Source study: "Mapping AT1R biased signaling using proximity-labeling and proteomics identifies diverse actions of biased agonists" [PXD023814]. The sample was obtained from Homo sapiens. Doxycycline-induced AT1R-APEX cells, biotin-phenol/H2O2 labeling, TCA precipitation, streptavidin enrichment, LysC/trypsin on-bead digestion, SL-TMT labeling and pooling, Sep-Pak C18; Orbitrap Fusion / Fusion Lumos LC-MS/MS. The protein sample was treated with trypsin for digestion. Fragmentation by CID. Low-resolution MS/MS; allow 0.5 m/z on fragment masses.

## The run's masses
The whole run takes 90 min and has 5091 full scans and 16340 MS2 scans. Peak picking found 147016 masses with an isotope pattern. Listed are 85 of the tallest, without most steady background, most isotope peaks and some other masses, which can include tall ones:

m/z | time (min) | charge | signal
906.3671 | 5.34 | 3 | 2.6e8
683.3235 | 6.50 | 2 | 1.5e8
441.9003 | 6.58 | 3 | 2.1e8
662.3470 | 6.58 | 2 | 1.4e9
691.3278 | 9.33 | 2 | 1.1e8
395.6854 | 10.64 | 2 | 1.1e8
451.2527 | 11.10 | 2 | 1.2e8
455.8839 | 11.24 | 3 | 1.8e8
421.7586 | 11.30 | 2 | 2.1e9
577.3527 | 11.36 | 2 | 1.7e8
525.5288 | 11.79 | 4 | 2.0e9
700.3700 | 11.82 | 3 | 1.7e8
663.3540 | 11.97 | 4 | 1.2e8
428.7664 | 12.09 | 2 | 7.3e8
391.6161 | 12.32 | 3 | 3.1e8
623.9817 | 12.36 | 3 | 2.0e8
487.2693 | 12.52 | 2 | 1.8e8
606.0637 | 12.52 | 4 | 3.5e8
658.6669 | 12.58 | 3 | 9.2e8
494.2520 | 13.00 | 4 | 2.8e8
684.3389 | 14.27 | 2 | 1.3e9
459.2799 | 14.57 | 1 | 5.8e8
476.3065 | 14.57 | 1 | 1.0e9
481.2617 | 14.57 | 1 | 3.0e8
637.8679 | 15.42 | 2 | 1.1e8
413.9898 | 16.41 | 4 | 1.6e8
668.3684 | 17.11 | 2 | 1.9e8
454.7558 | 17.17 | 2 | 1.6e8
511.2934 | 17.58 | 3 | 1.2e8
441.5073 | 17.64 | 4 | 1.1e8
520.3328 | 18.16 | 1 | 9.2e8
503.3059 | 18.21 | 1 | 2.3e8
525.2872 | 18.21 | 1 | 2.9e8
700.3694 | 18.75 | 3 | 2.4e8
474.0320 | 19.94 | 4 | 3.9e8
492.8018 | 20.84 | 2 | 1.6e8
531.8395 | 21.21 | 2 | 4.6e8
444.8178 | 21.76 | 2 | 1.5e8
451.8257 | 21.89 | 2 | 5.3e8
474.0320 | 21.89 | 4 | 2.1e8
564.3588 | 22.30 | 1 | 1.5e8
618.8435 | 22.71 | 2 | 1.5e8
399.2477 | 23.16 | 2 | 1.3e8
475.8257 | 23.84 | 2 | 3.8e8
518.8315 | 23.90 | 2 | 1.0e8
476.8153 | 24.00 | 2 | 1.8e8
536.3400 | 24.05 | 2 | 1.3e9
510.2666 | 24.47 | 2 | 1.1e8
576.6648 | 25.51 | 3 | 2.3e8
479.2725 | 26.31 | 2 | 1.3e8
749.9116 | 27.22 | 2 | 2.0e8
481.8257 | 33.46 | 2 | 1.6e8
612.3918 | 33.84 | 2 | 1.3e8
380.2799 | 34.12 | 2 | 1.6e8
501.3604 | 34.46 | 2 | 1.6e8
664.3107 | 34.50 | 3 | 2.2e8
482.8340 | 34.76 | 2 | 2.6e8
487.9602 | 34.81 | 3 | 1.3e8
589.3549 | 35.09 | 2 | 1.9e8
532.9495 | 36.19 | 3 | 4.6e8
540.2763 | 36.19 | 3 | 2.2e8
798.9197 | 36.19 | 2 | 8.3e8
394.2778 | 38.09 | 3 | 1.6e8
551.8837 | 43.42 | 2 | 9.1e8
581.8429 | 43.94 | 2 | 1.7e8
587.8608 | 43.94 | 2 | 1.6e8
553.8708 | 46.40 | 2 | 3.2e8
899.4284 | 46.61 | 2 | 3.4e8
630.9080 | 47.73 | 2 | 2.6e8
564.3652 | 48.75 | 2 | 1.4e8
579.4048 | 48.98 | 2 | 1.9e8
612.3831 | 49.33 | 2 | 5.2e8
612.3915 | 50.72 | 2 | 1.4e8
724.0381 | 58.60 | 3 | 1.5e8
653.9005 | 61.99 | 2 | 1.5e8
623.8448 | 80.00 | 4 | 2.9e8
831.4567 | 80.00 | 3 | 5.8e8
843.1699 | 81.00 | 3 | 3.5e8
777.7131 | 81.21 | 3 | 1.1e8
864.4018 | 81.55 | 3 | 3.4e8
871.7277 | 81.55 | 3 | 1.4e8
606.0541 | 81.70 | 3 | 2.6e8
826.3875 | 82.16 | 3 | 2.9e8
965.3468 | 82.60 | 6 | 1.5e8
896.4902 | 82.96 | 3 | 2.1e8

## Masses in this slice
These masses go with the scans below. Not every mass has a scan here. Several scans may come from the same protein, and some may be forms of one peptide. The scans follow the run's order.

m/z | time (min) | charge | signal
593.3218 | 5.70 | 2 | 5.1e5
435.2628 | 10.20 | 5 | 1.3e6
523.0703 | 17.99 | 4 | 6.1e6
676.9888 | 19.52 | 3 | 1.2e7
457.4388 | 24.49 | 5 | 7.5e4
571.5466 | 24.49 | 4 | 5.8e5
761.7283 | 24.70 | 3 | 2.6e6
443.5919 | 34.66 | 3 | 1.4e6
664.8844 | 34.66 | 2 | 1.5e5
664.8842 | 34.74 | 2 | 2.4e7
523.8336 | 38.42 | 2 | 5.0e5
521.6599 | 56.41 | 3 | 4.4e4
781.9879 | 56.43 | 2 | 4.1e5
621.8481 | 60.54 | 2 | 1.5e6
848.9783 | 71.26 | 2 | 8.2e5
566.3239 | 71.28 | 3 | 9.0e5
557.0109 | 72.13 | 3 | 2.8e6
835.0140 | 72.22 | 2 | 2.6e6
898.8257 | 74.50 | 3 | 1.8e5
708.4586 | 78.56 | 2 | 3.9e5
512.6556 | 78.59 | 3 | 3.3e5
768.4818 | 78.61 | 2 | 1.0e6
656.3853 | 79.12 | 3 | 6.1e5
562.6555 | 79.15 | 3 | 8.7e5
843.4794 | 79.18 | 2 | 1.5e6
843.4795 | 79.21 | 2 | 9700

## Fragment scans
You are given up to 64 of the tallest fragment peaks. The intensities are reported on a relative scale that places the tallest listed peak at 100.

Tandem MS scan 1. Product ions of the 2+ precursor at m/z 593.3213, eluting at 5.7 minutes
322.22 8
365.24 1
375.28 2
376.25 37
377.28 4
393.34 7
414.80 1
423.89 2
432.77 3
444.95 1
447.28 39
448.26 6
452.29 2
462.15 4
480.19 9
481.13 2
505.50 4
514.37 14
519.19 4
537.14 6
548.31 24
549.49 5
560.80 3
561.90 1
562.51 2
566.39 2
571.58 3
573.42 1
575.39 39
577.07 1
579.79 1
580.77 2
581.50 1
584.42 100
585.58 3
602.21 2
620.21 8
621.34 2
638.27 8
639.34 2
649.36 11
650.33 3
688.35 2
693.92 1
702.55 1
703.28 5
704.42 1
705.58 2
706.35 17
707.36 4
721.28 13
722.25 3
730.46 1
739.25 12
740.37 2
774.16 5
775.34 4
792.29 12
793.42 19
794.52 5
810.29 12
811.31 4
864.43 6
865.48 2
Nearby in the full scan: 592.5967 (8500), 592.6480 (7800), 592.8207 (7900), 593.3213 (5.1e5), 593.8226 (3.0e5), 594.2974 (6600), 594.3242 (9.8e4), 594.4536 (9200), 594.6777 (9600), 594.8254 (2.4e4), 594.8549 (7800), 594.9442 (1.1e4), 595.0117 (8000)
Rank 1: SAYASGTTAK[+229.1629]
Est. probability: 99%
Protein: Afadin (AFDN, P55196)
What each peak is: p-18(2+) = 584.42; y2 = 447.28; y1 = 376.25; y3 = 548.31; y6 = 793.42; y5 = 706.35; y8(2+) = 514.37; b8-18 = 721.28; b9-18 = 792.29; b8 = 739.25; b9 = 810.29; y4 = 649.36; b5 = 480.19; b7-18 = 620.21; b7 = 638.27; b3 = 322.22; y2 iso1 = 448.26; b6 = 537.14; y7 = 864.43; y6 iso1 = 794.52; y3 iso1 = 549.49; y5 iso1 = 707.36; b9 iso1 = 811.31; b6-18 = 519.19; y1 iso1 = 377.28; b5-18 = 462.15; b8-18 iso1 = 722.25; y7(2+) = 432.77; y4 iso1 = 650.33; y5-18 = 688.35; b8 iso1 = 740.37; b7 iso1 = 639.34; y7 iso1 = 865.48; b5 iso1 = 481.13; b7-18 iso1 = 621.34

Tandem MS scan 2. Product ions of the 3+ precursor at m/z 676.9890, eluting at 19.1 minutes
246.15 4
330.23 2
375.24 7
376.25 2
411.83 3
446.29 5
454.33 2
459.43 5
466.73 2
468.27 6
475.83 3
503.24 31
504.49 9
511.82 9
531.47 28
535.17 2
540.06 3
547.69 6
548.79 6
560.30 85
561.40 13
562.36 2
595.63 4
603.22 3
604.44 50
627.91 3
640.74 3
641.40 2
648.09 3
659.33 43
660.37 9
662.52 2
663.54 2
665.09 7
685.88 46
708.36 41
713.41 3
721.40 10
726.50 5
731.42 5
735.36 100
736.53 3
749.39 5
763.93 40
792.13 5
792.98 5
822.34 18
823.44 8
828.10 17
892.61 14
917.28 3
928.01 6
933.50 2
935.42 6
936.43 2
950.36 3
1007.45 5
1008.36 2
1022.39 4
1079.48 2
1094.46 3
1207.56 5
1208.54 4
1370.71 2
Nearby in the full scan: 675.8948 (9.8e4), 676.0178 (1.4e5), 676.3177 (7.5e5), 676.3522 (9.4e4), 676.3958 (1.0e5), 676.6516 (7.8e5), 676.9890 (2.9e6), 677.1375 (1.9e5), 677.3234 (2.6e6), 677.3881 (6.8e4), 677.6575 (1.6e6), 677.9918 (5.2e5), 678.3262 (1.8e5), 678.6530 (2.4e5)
Rank 1: no reliable match

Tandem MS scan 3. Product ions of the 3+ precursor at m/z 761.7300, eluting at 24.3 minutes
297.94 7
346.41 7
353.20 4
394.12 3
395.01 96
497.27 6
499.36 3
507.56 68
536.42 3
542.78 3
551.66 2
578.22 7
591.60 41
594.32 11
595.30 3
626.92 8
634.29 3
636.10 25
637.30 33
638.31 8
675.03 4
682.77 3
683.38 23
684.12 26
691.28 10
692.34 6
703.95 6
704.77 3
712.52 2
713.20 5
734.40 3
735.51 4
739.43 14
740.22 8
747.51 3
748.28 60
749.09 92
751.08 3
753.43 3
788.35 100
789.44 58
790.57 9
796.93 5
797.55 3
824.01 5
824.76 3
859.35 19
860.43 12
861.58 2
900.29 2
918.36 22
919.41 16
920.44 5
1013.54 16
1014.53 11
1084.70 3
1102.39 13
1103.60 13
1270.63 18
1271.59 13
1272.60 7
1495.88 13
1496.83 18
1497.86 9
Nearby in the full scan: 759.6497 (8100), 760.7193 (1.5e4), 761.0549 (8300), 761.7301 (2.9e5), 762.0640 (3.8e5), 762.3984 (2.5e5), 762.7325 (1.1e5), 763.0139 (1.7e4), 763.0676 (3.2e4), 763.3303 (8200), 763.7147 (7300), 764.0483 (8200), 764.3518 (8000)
Rank 1: [+229.1629]-DYEPPSPSPAPGAPPPPPQR
Est. probability: 90%
Protein: Afadin (AFDN, P55196)
What each peak is: y7 = 788.35; y7(2+) = 395.01; y10(2+) = 507.56; b13(2+) = 748.28; y7 iso1 = 789.44; y12(2+) = 591.60; b3 = 637.30; b10(2+) = 636.10; y14(2+) = 683.38; b6 = 918.36; y8 = 859.35; b10 = 1270.63; b6 iso1 = 919.41; y10 = 1013.54; b13-18(2+) = 739.43; b8 = 1102.39; b10 iso1 = 1271.59; b13 = 1495.88; y8 iso1 = 860.43; y10 iso1 = 1014.53; y5 = 594.32; y6 = 691.28; b3 iso1 = 638.31; b10-18(2+) = 626.92; y5(2+) = 297.94; y6(2+) = 346.41; y4 = 497.27; b12-18(2+) = 703.95; b14(2+) = 796.93; y17(2+) = 824.01; b4 = 734.40; y11(2+) = 542.78; y5 iso1 = 595.30

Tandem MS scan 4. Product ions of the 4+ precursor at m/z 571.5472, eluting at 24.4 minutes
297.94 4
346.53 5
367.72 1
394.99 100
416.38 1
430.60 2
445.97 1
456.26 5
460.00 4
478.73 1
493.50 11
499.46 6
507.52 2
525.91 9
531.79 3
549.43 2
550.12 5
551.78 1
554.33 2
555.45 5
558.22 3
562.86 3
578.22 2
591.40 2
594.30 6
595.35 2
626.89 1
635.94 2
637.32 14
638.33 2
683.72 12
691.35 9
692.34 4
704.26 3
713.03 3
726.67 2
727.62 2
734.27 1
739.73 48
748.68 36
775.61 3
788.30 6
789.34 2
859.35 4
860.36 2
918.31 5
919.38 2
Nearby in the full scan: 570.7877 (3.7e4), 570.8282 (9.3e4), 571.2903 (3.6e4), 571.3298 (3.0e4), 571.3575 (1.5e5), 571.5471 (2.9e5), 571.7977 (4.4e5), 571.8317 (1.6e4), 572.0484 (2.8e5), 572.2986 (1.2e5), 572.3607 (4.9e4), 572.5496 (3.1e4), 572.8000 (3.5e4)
Same neutral mass as scan 3, in a different charge state and at about the same time. Recurring here: that scan's b10(2+), b13(2+), y5, y6, y7, y7(2+), y8 and y14(2+).
Rank 1: [+229.1629]-DYEPPSPSPAPGAPPPPPQR
Est. probability: 99%
Protein: Afadin (AFDN, P55196)
What each peak is: y7(2+) = 394.99; b13-18(2+) = 739.73; b13(2+) = 748.68; b3 = 637.32; y14(2+) = 683.72; y6 = 691.35; y7 = 788.30; y5 = 594.30; b6 = 918.31; y8 = 859.35; y6 iso1 = 692.34; y16(2+) = 775.61; y7 iso1 = 789.34; b10(2+) = 635.94; b3 iso1 = 638.33; y8 iso1 = 860.36; b6 iso1 = 919.38; y5 iso1 = 595.35

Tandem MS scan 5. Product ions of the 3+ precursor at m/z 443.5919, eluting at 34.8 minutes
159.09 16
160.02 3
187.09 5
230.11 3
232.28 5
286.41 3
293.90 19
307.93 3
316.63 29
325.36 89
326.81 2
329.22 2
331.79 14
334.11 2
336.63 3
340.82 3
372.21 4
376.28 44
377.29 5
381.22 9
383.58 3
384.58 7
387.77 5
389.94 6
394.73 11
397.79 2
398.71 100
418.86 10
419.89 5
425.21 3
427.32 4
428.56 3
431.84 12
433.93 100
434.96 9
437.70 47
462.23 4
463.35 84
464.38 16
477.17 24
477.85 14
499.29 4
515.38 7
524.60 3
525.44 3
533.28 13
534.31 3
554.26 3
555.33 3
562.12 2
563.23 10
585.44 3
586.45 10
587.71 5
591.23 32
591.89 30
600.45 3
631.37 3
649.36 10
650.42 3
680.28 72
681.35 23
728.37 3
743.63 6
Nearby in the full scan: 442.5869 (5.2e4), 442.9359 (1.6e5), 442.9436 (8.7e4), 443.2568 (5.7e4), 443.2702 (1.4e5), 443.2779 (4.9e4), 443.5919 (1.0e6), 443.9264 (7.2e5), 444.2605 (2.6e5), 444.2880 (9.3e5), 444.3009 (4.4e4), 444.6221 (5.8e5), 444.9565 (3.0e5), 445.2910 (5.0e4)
Rank 1: [+229.1629]-TTTFWSK[+229.1629]
Est. probability: 98%
Protein: Sodium/myo-inositol cotransporter (SLC5A3, P53794)
What each peak is: y4(2+) = 398.71; b5(2+) = 433.93; y3(2+) = 325.36; y2 = 463.35; b4 = 680.28; p-18(3+) = 437.70; y1 = 376.28; b6(2+) = 477.17; b4 iso1 = 681.35; y2 iso1 = 464.38; W immonium = 159.09; b4-18(2+) = 331.79; b3 = 533.28; y3 = 649.36; y1 iso1 = 377.29; b3 iso1 = 534.31; y3-18 = 631.37; y3 iso1 = 650.42

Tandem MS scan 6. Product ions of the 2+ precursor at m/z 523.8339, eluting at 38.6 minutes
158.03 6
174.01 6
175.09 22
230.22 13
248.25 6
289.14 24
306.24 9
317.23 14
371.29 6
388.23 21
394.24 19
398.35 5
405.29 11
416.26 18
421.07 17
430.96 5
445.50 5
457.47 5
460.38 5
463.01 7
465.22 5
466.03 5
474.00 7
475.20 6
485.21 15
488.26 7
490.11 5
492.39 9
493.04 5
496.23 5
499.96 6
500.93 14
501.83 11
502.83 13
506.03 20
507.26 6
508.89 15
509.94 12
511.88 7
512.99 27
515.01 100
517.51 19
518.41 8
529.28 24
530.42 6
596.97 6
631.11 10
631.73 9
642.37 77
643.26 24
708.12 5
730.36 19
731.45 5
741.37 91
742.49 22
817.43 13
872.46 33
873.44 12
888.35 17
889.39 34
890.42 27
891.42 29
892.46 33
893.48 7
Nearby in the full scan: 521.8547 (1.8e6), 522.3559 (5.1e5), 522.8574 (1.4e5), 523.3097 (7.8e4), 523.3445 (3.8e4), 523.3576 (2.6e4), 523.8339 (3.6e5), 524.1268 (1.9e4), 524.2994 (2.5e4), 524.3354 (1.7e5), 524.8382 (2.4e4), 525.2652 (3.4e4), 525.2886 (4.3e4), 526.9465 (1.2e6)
Rank 1: [+229.1629]-SVLIVMR
Est. probability: 99%
Protein: SLIT-ROBO Rho GTPase-activating protein 1 (SRGAP1, Q7Z6B7)
What each peak is: p-18(2+) = 515.01; b5 = 741.37; b4 = 642.37; b6 = 872.46; b4 iso1 = 643.26; b3 = 529.28; a1 = 289.14; y1 = 175.09; b5 iso1 = 742.49; a2 = 388.23; y6 = 730.36; b2 = 416.26; b1 = 317.23; b6 iso1 = 873.44; y3 = 405.29; y2 = 306.24; b3 iso1 = 530.42; y1-17 = 158.03; y6 iso1 = 731.45

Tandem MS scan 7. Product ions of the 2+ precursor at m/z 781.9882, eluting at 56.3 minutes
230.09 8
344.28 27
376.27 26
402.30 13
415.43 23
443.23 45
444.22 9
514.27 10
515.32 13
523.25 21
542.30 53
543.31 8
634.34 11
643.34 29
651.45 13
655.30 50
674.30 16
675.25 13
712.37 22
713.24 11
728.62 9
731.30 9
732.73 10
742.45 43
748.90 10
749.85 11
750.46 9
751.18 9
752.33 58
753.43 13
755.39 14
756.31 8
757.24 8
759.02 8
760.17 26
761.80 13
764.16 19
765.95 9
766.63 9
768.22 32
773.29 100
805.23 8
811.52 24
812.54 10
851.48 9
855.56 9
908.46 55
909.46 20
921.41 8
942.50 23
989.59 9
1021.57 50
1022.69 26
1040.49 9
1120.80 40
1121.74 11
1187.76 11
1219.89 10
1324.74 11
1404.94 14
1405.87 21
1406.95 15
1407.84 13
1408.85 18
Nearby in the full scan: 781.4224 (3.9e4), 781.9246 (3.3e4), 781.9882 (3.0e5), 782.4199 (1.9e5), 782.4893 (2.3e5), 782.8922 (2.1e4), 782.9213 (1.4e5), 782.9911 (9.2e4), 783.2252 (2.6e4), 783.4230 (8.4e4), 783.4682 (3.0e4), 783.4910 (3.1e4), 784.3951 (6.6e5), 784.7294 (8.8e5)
Rank 1: [+229.1629]-NVVLGVTQFK[+229.1629]
Est. probability: 99%
Protein: C-myc promoter-binding protein (DENND4A, Q7Z401)
What each peak is: p-18(2+) = 773.29; y4 = 752.33; y6 = 908.46; b3 = 542.30; y7 = 1021.57; b4 = 655.30; b2 = 443.23; y8 = 1120.80; b1 = 344.28; y1 = 376.27; y7 iso1 = 1022.69; b6 = 811.52; b5 = 712.37; y2 = 523.25; y6 iso1 = 909.46; y3 = 651.45; y4 iso1 = 753.43; y8 iso1 = 1121.74; b9 = 1187.76; b5 iso1 = 713.24; y3-17 = 634.34; a3 = 514.27; b6 iso1 = 812.54; y5 = 851.48; b2 iso1 = 444.22; b8 = 1040.49; b3 iso1 = 543.31

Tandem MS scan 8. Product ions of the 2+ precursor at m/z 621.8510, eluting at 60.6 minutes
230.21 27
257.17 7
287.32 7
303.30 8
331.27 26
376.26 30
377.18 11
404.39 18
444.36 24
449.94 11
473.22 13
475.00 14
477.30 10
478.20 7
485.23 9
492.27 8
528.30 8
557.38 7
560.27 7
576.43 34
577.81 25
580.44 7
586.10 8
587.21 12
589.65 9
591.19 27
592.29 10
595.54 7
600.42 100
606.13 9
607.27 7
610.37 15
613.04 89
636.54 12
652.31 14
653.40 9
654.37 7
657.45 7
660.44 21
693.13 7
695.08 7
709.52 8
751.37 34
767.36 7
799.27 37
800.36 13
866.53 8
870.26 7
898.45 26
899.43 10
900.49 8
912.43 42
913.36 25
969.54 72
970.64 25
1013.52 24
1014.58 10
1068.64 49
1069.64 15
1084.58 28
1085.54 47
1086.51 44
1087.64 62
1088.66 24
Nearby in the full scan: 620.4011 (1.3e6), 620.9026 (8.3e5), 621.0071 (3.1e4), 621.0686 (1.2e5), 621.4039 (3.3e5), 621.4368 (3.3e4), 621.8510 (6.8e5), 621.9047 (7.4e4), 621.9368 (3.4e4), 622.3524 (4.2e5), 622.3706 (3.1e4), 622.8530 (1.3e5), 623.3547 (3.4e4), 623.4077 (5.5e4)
Rank 1: [+229.1629]-TLFC[+57.0215]FAVR
Est. probability: 90%
Protein: Clathrin heavy chain 1 (CLTC, Q00610) (or a close relative)
What each peak is: p-18(2+) = 613.04; b6 = 969.54; b7 = 1068.64; y7 = 912.43; y6 = 799.27; b4 = 751.37; b3 = 591.19; b1 = 331.27; b5 = 898.45; y7 iso1 = 913.36; b6 iso1 = 970.64; b2 = 444.36; b7 iso1 = 1069.64; y5 = 652.31; y6 iso1 = 800.36; b3 iso1 = 592.29; b5 iso1 = 899.43; a1 = 303.30; y4 = 492.27; y2-17 = 257.17

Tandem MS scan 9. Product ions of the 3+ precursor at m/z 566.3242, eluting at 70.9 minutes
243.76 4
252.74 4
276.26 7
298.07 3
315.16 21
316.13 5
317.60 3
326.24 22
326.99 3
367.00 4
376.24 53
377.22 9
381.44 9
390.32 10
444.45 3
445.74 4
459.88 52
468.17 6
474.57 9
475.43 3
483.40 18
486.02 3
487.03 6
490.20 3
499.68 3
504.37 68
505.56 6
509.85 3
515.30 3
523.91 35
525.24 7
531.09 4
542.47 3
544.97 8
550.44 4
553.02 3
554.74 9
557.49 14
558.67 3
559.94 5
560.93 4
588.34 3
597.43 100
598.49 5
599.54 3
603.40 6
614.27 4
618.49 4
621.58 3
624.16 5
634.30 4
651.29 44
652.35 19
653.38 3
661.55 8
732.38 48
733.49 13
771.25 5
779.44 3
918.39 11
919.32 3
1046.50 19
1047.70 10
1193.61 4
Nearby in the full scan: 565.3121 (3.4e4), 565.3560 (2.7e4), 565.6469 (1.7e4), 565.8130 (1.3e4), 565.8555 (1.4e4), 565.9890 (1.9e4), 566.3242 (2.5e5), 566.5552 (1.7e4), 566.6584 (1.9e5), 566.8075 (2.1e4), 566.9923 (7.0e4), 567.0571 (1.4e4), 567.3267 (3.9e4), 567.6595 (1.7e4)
Rank 1: [+229.1629]-LM[+15.9949]LEWQFQK[+229.1629]
Est. probability: 99%
Protein: Afadin (AFDN, P55196)
What each peak is: b7(2+) = 597.43; y2 = 504.37; y1 = 376.24; b5(2+) = 459.88; b4 = 732.38; y3 = 651.29; b6(2+) = 523.91; y3(2+) = 326.24; a1 = 315.16; b6 = 1046.50; y3 iso1 = 652.35; y5(2+) = 483.40; b4 iso1 = 733.49; b5 = 918.39; b6 iso1 = 1047.70; y4(2+) = 390.32; y1 iso1 = 377.22; b8(2+) = 661.55; y2 iso1 = 505.56; b3 = 603.40; y2(2+) = 252.74; y3-17 = 634.30; b7 = 1193.61; y4 = 779.44; b2 = 490.20; b5 iso1 = 919.32

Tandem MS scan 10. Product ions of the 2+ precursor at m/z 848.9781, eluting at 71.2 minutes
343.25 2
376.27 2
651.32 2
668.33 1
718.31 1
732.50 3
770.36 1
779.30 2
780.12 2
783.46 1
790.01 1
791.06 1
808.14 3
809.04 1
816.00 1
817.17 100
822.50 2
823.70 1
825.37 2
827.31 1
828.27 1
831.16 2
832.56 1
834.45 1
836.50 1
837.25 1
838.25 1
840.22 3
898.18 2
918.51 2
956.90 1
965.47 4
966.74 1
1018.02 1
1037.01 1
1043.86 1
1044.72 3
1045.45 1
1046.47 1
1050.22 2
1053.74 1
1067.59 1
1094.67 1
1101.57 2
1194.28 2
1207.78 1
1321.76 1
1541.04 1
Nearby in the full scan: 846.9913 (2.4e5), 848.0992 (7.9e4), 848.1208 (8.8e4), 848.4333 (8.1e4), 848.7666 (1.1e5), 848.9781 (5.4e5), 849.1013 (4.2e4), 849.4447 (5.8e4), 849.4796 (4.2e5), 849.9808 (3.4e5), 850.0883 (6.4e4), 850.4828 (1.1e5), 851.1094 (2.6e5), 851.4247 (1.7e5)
The same neutral mass as scan 9, in a different charge state and at about the same time. Shared peaks include scan 9's b4, y1 and y3.
Rank 1: [+229.1629]-LM[+15.9949]LEWQFQK[+229.1629]
Est. probability: 90%
Protein: Afadin (AFDN, P55196)
What each peak is: y5 = 965.47; b4 = 732.50; p-18(2+) = 840.22; y1 = 376.27; y3 = 651.32

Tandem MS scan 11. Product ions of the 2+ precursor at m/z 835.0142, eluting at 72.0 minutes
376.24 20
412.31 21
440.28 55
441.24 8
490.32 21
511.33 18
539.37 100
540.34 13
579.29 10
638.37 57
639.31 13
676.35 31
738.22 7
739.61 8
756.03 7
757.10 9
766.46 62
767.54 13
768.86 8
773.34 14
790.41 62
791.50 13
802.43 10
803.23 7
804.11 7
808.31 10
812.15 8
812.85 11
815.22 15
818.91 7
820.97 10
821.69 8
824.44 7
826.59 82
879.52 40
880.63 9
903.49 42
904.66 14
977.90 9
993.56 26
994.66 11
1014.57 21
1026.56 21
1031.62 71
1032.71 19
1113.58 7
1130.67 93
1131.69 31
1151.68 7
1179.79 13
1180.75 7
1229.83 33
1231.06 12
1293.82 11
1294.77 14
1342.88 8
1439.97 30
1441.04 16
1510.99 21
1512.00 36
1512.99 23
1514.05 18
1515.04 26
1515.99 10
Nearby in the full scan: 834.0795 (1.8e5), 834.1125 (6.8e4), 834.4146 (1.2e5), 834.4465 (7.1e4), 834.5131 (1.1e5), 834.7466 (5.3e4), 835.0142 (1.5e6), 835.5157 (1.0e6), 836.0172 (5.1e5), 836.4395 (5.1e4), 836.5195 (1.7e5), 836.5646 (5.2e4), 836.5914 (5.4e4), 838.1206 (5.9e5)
Rank 1: [+229.1629]-PLVVQLNWNK[+229.1629]
Est. probability: 99%
Protein: Afadin (AFDN, P55196)
What each peak is: b3 = 539.37; y7 = 1130.67; y6 = 1031.62; b5 = 766.46; y4 = 790.41; b4 = 638.37; b2 = 440.28; y5 = 903.49; b6 = 879.52; y8 = 1229.83; y7 iso1 = 1131.69; y3 = 676.35; b7 = 993.56; a2 = 412.31; y2 = 490.32; y6-17 = 1014.57; y1 = 376.24; y6 iso1 = 1032.71; a3 = 511.33; y4-17 = 773.34; y5 iso1 = 904.66; b5 iso1 = 767.54; b4 iso1 = 639.31; b3 iso1 = 540.34; y4 iso1 = 791.50; b8 = 1179.79; b7 iso1 = 994.66; b9 = 1293.82; b6 iso1 = 880.63; y9 = 1342.88; b2 iso1 = 441.24; b8 iso1 = 1180.75; y7-17 = 1113.58; a8 = 1151.68

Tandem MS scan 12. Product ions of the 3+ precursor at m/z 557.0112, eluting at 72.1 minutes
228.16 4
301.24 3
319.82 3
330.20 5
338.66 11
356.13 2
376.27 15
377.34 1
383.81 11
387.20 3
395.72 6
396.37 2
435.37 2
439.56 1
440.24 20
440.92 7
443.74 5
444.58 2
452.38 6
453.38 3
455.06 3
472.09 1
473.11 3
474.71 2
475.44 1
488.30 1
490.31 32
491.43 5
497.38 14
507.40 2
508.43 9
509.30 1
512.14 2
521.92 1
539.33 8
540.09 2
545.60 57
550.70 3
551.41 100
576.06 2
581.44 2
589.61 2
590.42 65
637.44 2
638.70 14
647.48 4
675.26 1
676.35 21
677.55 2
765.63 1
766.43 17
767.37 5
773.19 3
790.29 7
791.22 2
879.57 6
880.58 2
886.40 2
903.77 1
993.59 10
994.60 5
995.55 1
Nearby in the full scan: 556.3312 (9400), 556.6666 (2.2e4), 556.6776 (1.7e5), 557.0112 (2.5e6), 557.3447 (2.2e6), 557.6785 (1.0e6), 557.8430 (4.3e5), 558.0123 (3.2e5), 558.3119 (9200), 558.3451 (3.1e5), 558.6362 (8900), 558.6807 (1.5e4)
The same neutral mass as scan 11, in a different charge state and at about the same time. Recurring here: that scan's b3, b5, b6, b7, y1, y2, y3 and y4.
Rank 1: [+229.1629]-PLVVQLNWNK[+229.1629]
Est. probability: 99%
Protein: Afadin (AFDN, P55196)
What each peak is: b8(2+) = 590.42; y2 = 490.31; y3 = 676.35; b2 = 440.24; b5 = 766.43; y1 = 376.27; b7(2+) = 497.38; b5(2+) = 383.81; y3(2+) = 338.66; b7 = 993.59; b3 = 539.33; y4 = 790.29; y4(2+) = 395.72; b6 = 879.57; y5(2+) = 452.38; y2 iso1 = 491.43; b7 iso1 = 994.60; b5 iso1 = 767.37; b9(2+) = 647.48; y4 iso1 = 791.22; b6 iso1 = 880.58; y1 iso1 = 377.34

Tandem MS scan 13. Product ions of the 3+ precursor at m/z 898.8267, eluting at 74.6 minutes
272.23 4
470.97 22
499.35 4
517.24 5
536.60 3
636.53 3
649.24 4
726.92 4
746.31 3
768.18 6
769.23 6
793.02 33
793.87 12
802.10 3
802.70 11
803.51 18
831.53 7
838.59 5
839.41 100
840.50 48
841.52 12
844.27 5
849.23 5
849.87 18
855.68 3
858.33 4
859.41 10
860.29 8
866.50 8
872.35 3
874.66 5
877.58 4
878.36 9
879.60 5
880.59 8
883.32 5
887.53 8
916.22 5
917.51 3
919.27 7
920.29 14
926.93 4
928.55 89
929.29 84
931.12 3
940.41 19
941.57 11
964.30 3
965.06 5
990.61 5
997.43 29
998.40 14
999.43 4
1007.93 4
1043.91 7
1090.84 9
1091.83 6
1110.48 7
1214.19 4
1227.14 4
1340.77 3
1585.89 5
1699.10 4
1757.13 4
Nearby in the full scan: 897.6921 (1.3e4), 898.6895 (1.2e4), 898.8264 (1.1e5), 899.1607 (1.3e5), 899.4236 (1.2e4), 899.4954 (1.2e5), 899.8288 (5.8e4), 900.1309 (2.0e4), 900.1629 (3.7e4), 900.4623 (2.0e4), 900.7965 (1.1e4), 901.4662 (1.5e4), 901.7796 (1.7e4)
Rank 1: [+229.1629]-QPSLLAPPGPPNWLGPPTQSGTPR
Est. probability: 99%
Protein: Isoform 2 of Serine/threonine-protein kinase TAO2 (TAOK2, Q9UL54-2)
What each peak is: b6 = 839.41; y18(2+) = 928.55; b6 iso1 = 840.50; b13(2+) = 793.02; y10 = 997.43; y9(2+) = 470.97; y9 = 940.41; b14(2+) = 849.87; y10 iso1 = 998.40; y15(2+) = 802.70; y9 iso1 = 941.57; b15(2+) = 878.36; b9 = 1090.84; y16(2+) = 831.53; y11 = 1110.48; b9 iso1 = 1091.83; y5 = 517.24; y2 = 272.23; y7 = 746.31; b16-18(2+) = 917.51

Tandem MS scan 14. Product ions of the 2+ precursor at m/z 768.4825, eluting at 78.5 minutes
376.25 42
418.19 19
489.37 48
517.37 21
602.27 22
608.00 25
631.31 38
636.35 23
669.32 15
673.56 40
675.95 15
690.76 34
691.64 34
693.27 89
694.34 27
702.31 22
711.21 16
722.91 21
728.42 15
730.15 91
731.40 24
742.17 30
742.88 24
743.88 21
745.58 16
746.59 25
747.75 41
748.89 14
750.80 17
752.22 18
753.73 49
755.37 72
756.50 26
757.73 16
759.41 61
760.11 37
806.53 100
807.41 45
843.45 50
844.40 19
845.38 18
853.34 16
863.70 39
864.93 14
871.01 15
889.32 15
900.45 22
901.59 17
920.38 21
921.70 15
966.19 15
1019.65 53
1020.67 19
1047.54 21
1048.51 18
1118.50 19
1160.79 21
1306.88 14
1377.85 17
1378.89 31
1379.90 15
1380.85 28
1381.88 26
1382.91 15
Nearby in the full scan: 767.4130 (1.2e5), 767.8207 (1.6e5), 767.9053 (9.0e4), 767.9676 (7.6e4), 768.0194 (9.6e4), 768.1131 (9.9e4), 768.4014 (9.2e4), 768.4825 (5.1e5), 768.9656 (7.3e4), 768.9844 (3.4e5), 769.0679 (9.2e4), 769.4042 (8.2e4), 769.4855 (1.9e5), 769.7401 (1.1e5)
Rank 1: [+229.1629]-STVNVLGFLK[+229.1629]
Est. probability: 99%
Protein: Receptor-type tyrosine-protein phosphatase gamma (PTPRG, P23470)
What each peak is: y5 = 806.53; y4 = 693.27; p-18(2+) = 759.41; y7 = 1019.65; b6 = 843.45; y2 = 489.37; y5 iso1 = 807.41; y1 = 376.25; b4 = 631.31; y4 iso1 = 694.34; y3 = 636.35; b7 = 900.45; b3 = 517.37; b8 = 1047.54; b9 = 1160.79; y7 iso1 = 1020.67; b6 iso1 = 844.40; b2 = 418.19; b8 iso1 = 1048.51

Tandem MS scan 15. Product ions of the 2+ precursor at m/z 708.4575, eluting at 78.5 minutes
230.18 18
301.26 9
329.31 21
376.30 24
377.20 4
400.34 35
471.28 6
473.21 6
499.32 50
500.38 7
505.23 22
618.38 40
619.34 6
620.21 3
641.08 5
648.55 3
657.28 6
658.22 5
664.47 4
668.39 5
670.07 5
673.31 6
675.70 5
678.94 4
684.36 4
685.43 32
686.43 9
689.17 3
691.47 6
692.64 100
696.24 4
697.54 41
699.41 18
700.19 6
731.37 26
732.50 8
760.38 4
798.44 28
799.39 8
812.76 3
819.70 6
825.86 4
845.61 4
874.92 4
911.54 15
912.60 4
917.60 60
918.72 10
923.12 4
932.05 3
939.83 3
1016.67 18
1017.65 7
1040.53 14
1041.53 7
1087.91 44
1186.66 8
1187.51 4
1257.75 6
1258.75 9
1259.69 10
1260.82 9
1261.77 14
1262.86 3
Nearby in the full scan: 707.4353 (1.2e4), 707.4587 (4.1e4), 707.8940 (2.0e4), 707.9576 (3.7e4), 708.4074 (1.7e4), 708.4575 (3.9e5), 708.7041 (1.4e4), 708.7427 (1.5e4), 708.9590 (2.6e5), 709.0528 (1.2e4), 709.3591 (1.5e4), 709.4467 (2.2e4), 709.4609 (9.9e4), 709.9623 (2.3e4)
Rank 1: [+229.1629]-VAVWILEK[+229.1629]
Est. probability: 99%
Protein: Vang-like protein 2 (VANGL2, Q9ULK5)
What each peak is: y5 = 917.60; b3 = 499.32; y7 = 1087.91; y3 = 618.38; b2 = 400.34; b4 = 685.43; b5 = 798.44; y4 = 731.37; y1 = 376.30; y2 = 505.23; b1 = 329.31; p-18(2+) = 699.41; y6 = 1016.67; b6 = 911.54; b7 = 1040.53; y5 iso1 = 918.72; a1 = 301.26; b4 iso1 = 686.43; b5 iso1 = 799.39; y4 iso1 = 732.50; y6 iso1 = 1017.65; b7 iso1 = 1041.53; b3 iso1 = 500.38; y3 iso1 = 619.34; a3 = 471.28; y1 iso1 = 377.20; b6 iso1 = 912.60

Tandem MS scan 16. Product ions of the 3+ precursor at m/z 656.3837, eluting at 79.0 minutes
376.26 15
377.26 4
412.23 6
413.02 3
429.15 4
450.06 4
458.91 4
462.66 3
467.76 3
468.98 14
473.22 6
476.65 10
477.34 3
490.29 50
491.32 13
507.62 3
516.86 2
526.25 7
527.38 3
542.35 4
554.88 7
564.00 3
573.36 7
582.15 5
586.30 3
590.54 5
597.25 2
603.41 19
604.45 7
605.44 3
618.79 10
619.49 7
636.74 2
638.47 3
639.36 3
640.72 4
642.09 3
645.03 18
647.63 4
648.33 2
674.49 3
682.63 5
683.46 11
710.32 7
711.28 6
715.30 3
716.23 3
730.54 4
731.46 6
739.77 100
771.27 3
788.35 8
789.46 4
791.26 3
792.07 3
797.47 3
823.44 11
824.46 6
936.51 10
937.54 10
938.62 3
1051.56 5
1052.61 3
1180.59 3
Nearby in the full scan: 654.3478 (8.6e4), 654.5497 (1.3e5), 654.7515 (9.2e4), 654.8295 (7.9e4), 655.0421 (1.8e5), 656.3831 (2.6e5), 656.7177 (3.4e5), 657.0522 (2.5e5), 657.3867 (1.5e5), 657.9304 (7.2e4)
Rank 1: [+229.1629]-YFGILLDQGQLNK[+229.1629]
Est. probability: 99%
Protein: Clathrin heavy chain 1 (CLTC, Q00610) (or a close relative)
What each peak is: b11(2+) = 739.77; y2 = 490.29; y3 = 603.41; y1 = 376.26; b6(2+) = 468.98; y2 iso1 = 491.32; b5 = 823.44; b6 = 936.51; b9(2+) = 618.79; y5 or y12(2+) = 788.35; b4 = 710.32; b7(2+) = 526.25; y3 iso1 = 604.45; y4 = 731.46; b5 iso1 = 824.46; y2-17 = 473.22; b7 = 1051.56; y6(2+) = 458.91; y1 iso1 = 377.26; y3-17 = 586.30; b7 iso1 = 1052.61; b3 = 597.25

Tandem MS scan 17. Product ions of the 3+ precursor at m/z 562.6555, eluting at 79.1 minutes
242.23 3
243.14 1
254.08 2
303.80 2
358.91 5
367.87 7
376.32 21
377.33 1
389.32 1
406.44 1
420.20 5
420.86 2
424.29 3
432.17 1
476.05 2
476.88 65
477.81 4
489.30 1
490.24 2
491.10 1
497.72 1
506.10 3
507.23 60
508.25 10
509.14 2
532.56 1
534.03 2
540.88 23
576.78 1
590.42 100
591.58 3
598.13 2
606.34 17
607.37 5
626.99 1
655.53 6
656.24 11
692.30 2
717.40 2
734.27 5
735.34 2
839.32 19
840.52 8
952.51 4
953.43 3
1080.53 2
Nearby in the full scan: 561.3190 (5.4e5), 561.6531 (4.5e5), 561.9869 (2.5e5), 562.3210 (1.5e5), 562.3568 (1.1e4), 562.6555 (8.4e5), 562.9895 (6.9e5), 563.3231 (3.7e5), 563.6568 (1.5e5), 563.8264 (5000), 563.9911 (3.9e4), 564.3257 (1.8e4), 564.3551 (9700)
Rank 1: [+229.1629]-AMPYFIQVMK[+229.1629]
Est. probability: 99%
Protein: Clathrin heavy chain 1 (CLTC, Q00610)
What each peak is: b8(2+) = 590.42; b6(2+) = 476.88; y2 = 507.23; b7(2+) = 540.88; y1 = 376.32; b5 = 839.32; y3 = 606.34; b9(2+) = 656.24; y2 iso1 = 508.25; b5 iso1 = 840.52; y4(2+) = 367.87; y4 = 734.27; y3 iso1 = 607.37; b5(2+) = 420.20; b6 = 952.51; b6 iso1 = 953.43; y5(2+) = 424.29; y2-17 = 490.24; y3(2+) = 303.80; y4 iso1 = 735.34; b4 = 692.30; b7 = 1080.53; y1 iso1 = 377.33; b2 = 432.17; y2-17 iso1 = 491.10

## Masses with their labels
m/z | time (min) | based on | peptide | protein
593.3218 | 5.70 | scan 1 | SAYASGTTAK[+229.1629] | AFDN
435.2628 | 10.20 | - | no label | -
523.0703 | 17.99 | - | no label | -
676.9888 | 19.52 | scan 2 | no label | -
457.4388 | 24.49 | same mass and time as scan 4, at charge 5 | [+229.1629]-DYEPPSPSPAPGAPPPPPQR | AFDN
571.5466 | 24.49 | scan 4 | [+229.1629]-DYEPPSPSPAPGAPPPPPQR | AFDN
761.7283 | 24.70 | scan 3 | [+229.1629]-DYEPPSPSPAPGAPPPPPQR | AFDN
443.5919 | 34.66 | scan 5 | [+229.1629]-TTTFWSK[+229.1629] | SLC5A3
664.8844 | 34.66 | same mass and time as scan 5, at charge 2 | [+229.1629]-TTTFWSK[+229.1629] | SLC5A3
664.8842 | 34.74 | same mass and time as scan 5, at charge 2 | [+229.1629]-TTTFWSK[+229.1629] | SLC5A3
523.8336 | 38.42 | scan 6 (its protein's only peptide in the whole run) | [+229.1629]-SVLIVMR | SRGAP1 (rests on one peptide)
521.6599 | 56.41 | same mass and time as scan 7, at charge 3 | [+229.1629]-NVVLGVTQFK[+229.1629] | DENND4A
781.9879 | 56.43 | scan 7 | [+229.1629]-NVVLGVTQFK[+229.1629] | DENND4A
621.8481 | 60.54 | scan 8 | [+229.1629]-TLFC[+57.0215]FAVR | CLTC (or a close relative)
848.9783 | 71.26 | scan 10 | [+229.1629]-LM[+15.9949]LEWQFQK[+229.1629] | AFDN
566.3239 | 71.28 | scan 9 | [+229.1629]-LM[+15.9949]LEWQFQK[+229.1629] | AFDN
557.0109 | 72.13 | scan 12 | [+229.1629]-PLVVQLNWNK[+229.1629] | AFDN
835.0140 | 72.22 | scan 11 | [+229.1629]-PLVVQLNWNK[+229.1629] | AFDN
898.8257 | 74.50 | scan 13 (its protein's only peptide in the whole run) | [+229.1629]-QPSLLAPPGPPNWLGPPTQSGTPR | TAOK2 (rests on one peptide)
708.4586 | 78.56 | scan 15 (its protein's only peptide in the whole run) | [+229.1629]-VAVWILEK[+229.1629] | VANGL2 (rests on one peptide)
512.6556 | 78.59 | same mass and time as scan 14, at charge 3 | [+229.1629]-STVNVLGFLK[+229.1629] | PTPRG
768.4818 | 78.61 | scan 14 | [+229.1629]-STVNVLGFLK[+229.1629] | PTPRG
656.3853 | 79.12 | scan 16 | [+229.1629]-YFGILLDQGQLNK[+229.1629] | CLTC (or a close relative)
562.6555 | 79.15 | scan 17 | [+229.1629]-AMPYFIQVMK[+229.1629] | CLTC
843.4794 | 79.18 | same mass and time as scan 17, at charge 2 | [+229.1629]-AMPYFIQVMK[+229.1629] | CLTC
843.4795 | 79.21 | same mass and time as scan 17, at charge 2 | [+229.1629]-AMPYFIQVMK[+229.1629] | CLTC

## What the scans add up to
- Scans 1, 3, 4, 9, 10, 11 and 12: 4 peptides of Afadin (AFDN, P55196). These scans cover residues 110-119, 1187-1196, 1560-1568 and 1691-1710 of its 1824 residues.
- Scans 8, 16 and 17: 3 peptides of Clathrin heavy chain 1 (CLTC, Q00610). These scans cover residues 214-221, 417-429 and 1595-1604 of its 1675 residues. 2 of the peptides could also come from a close relative.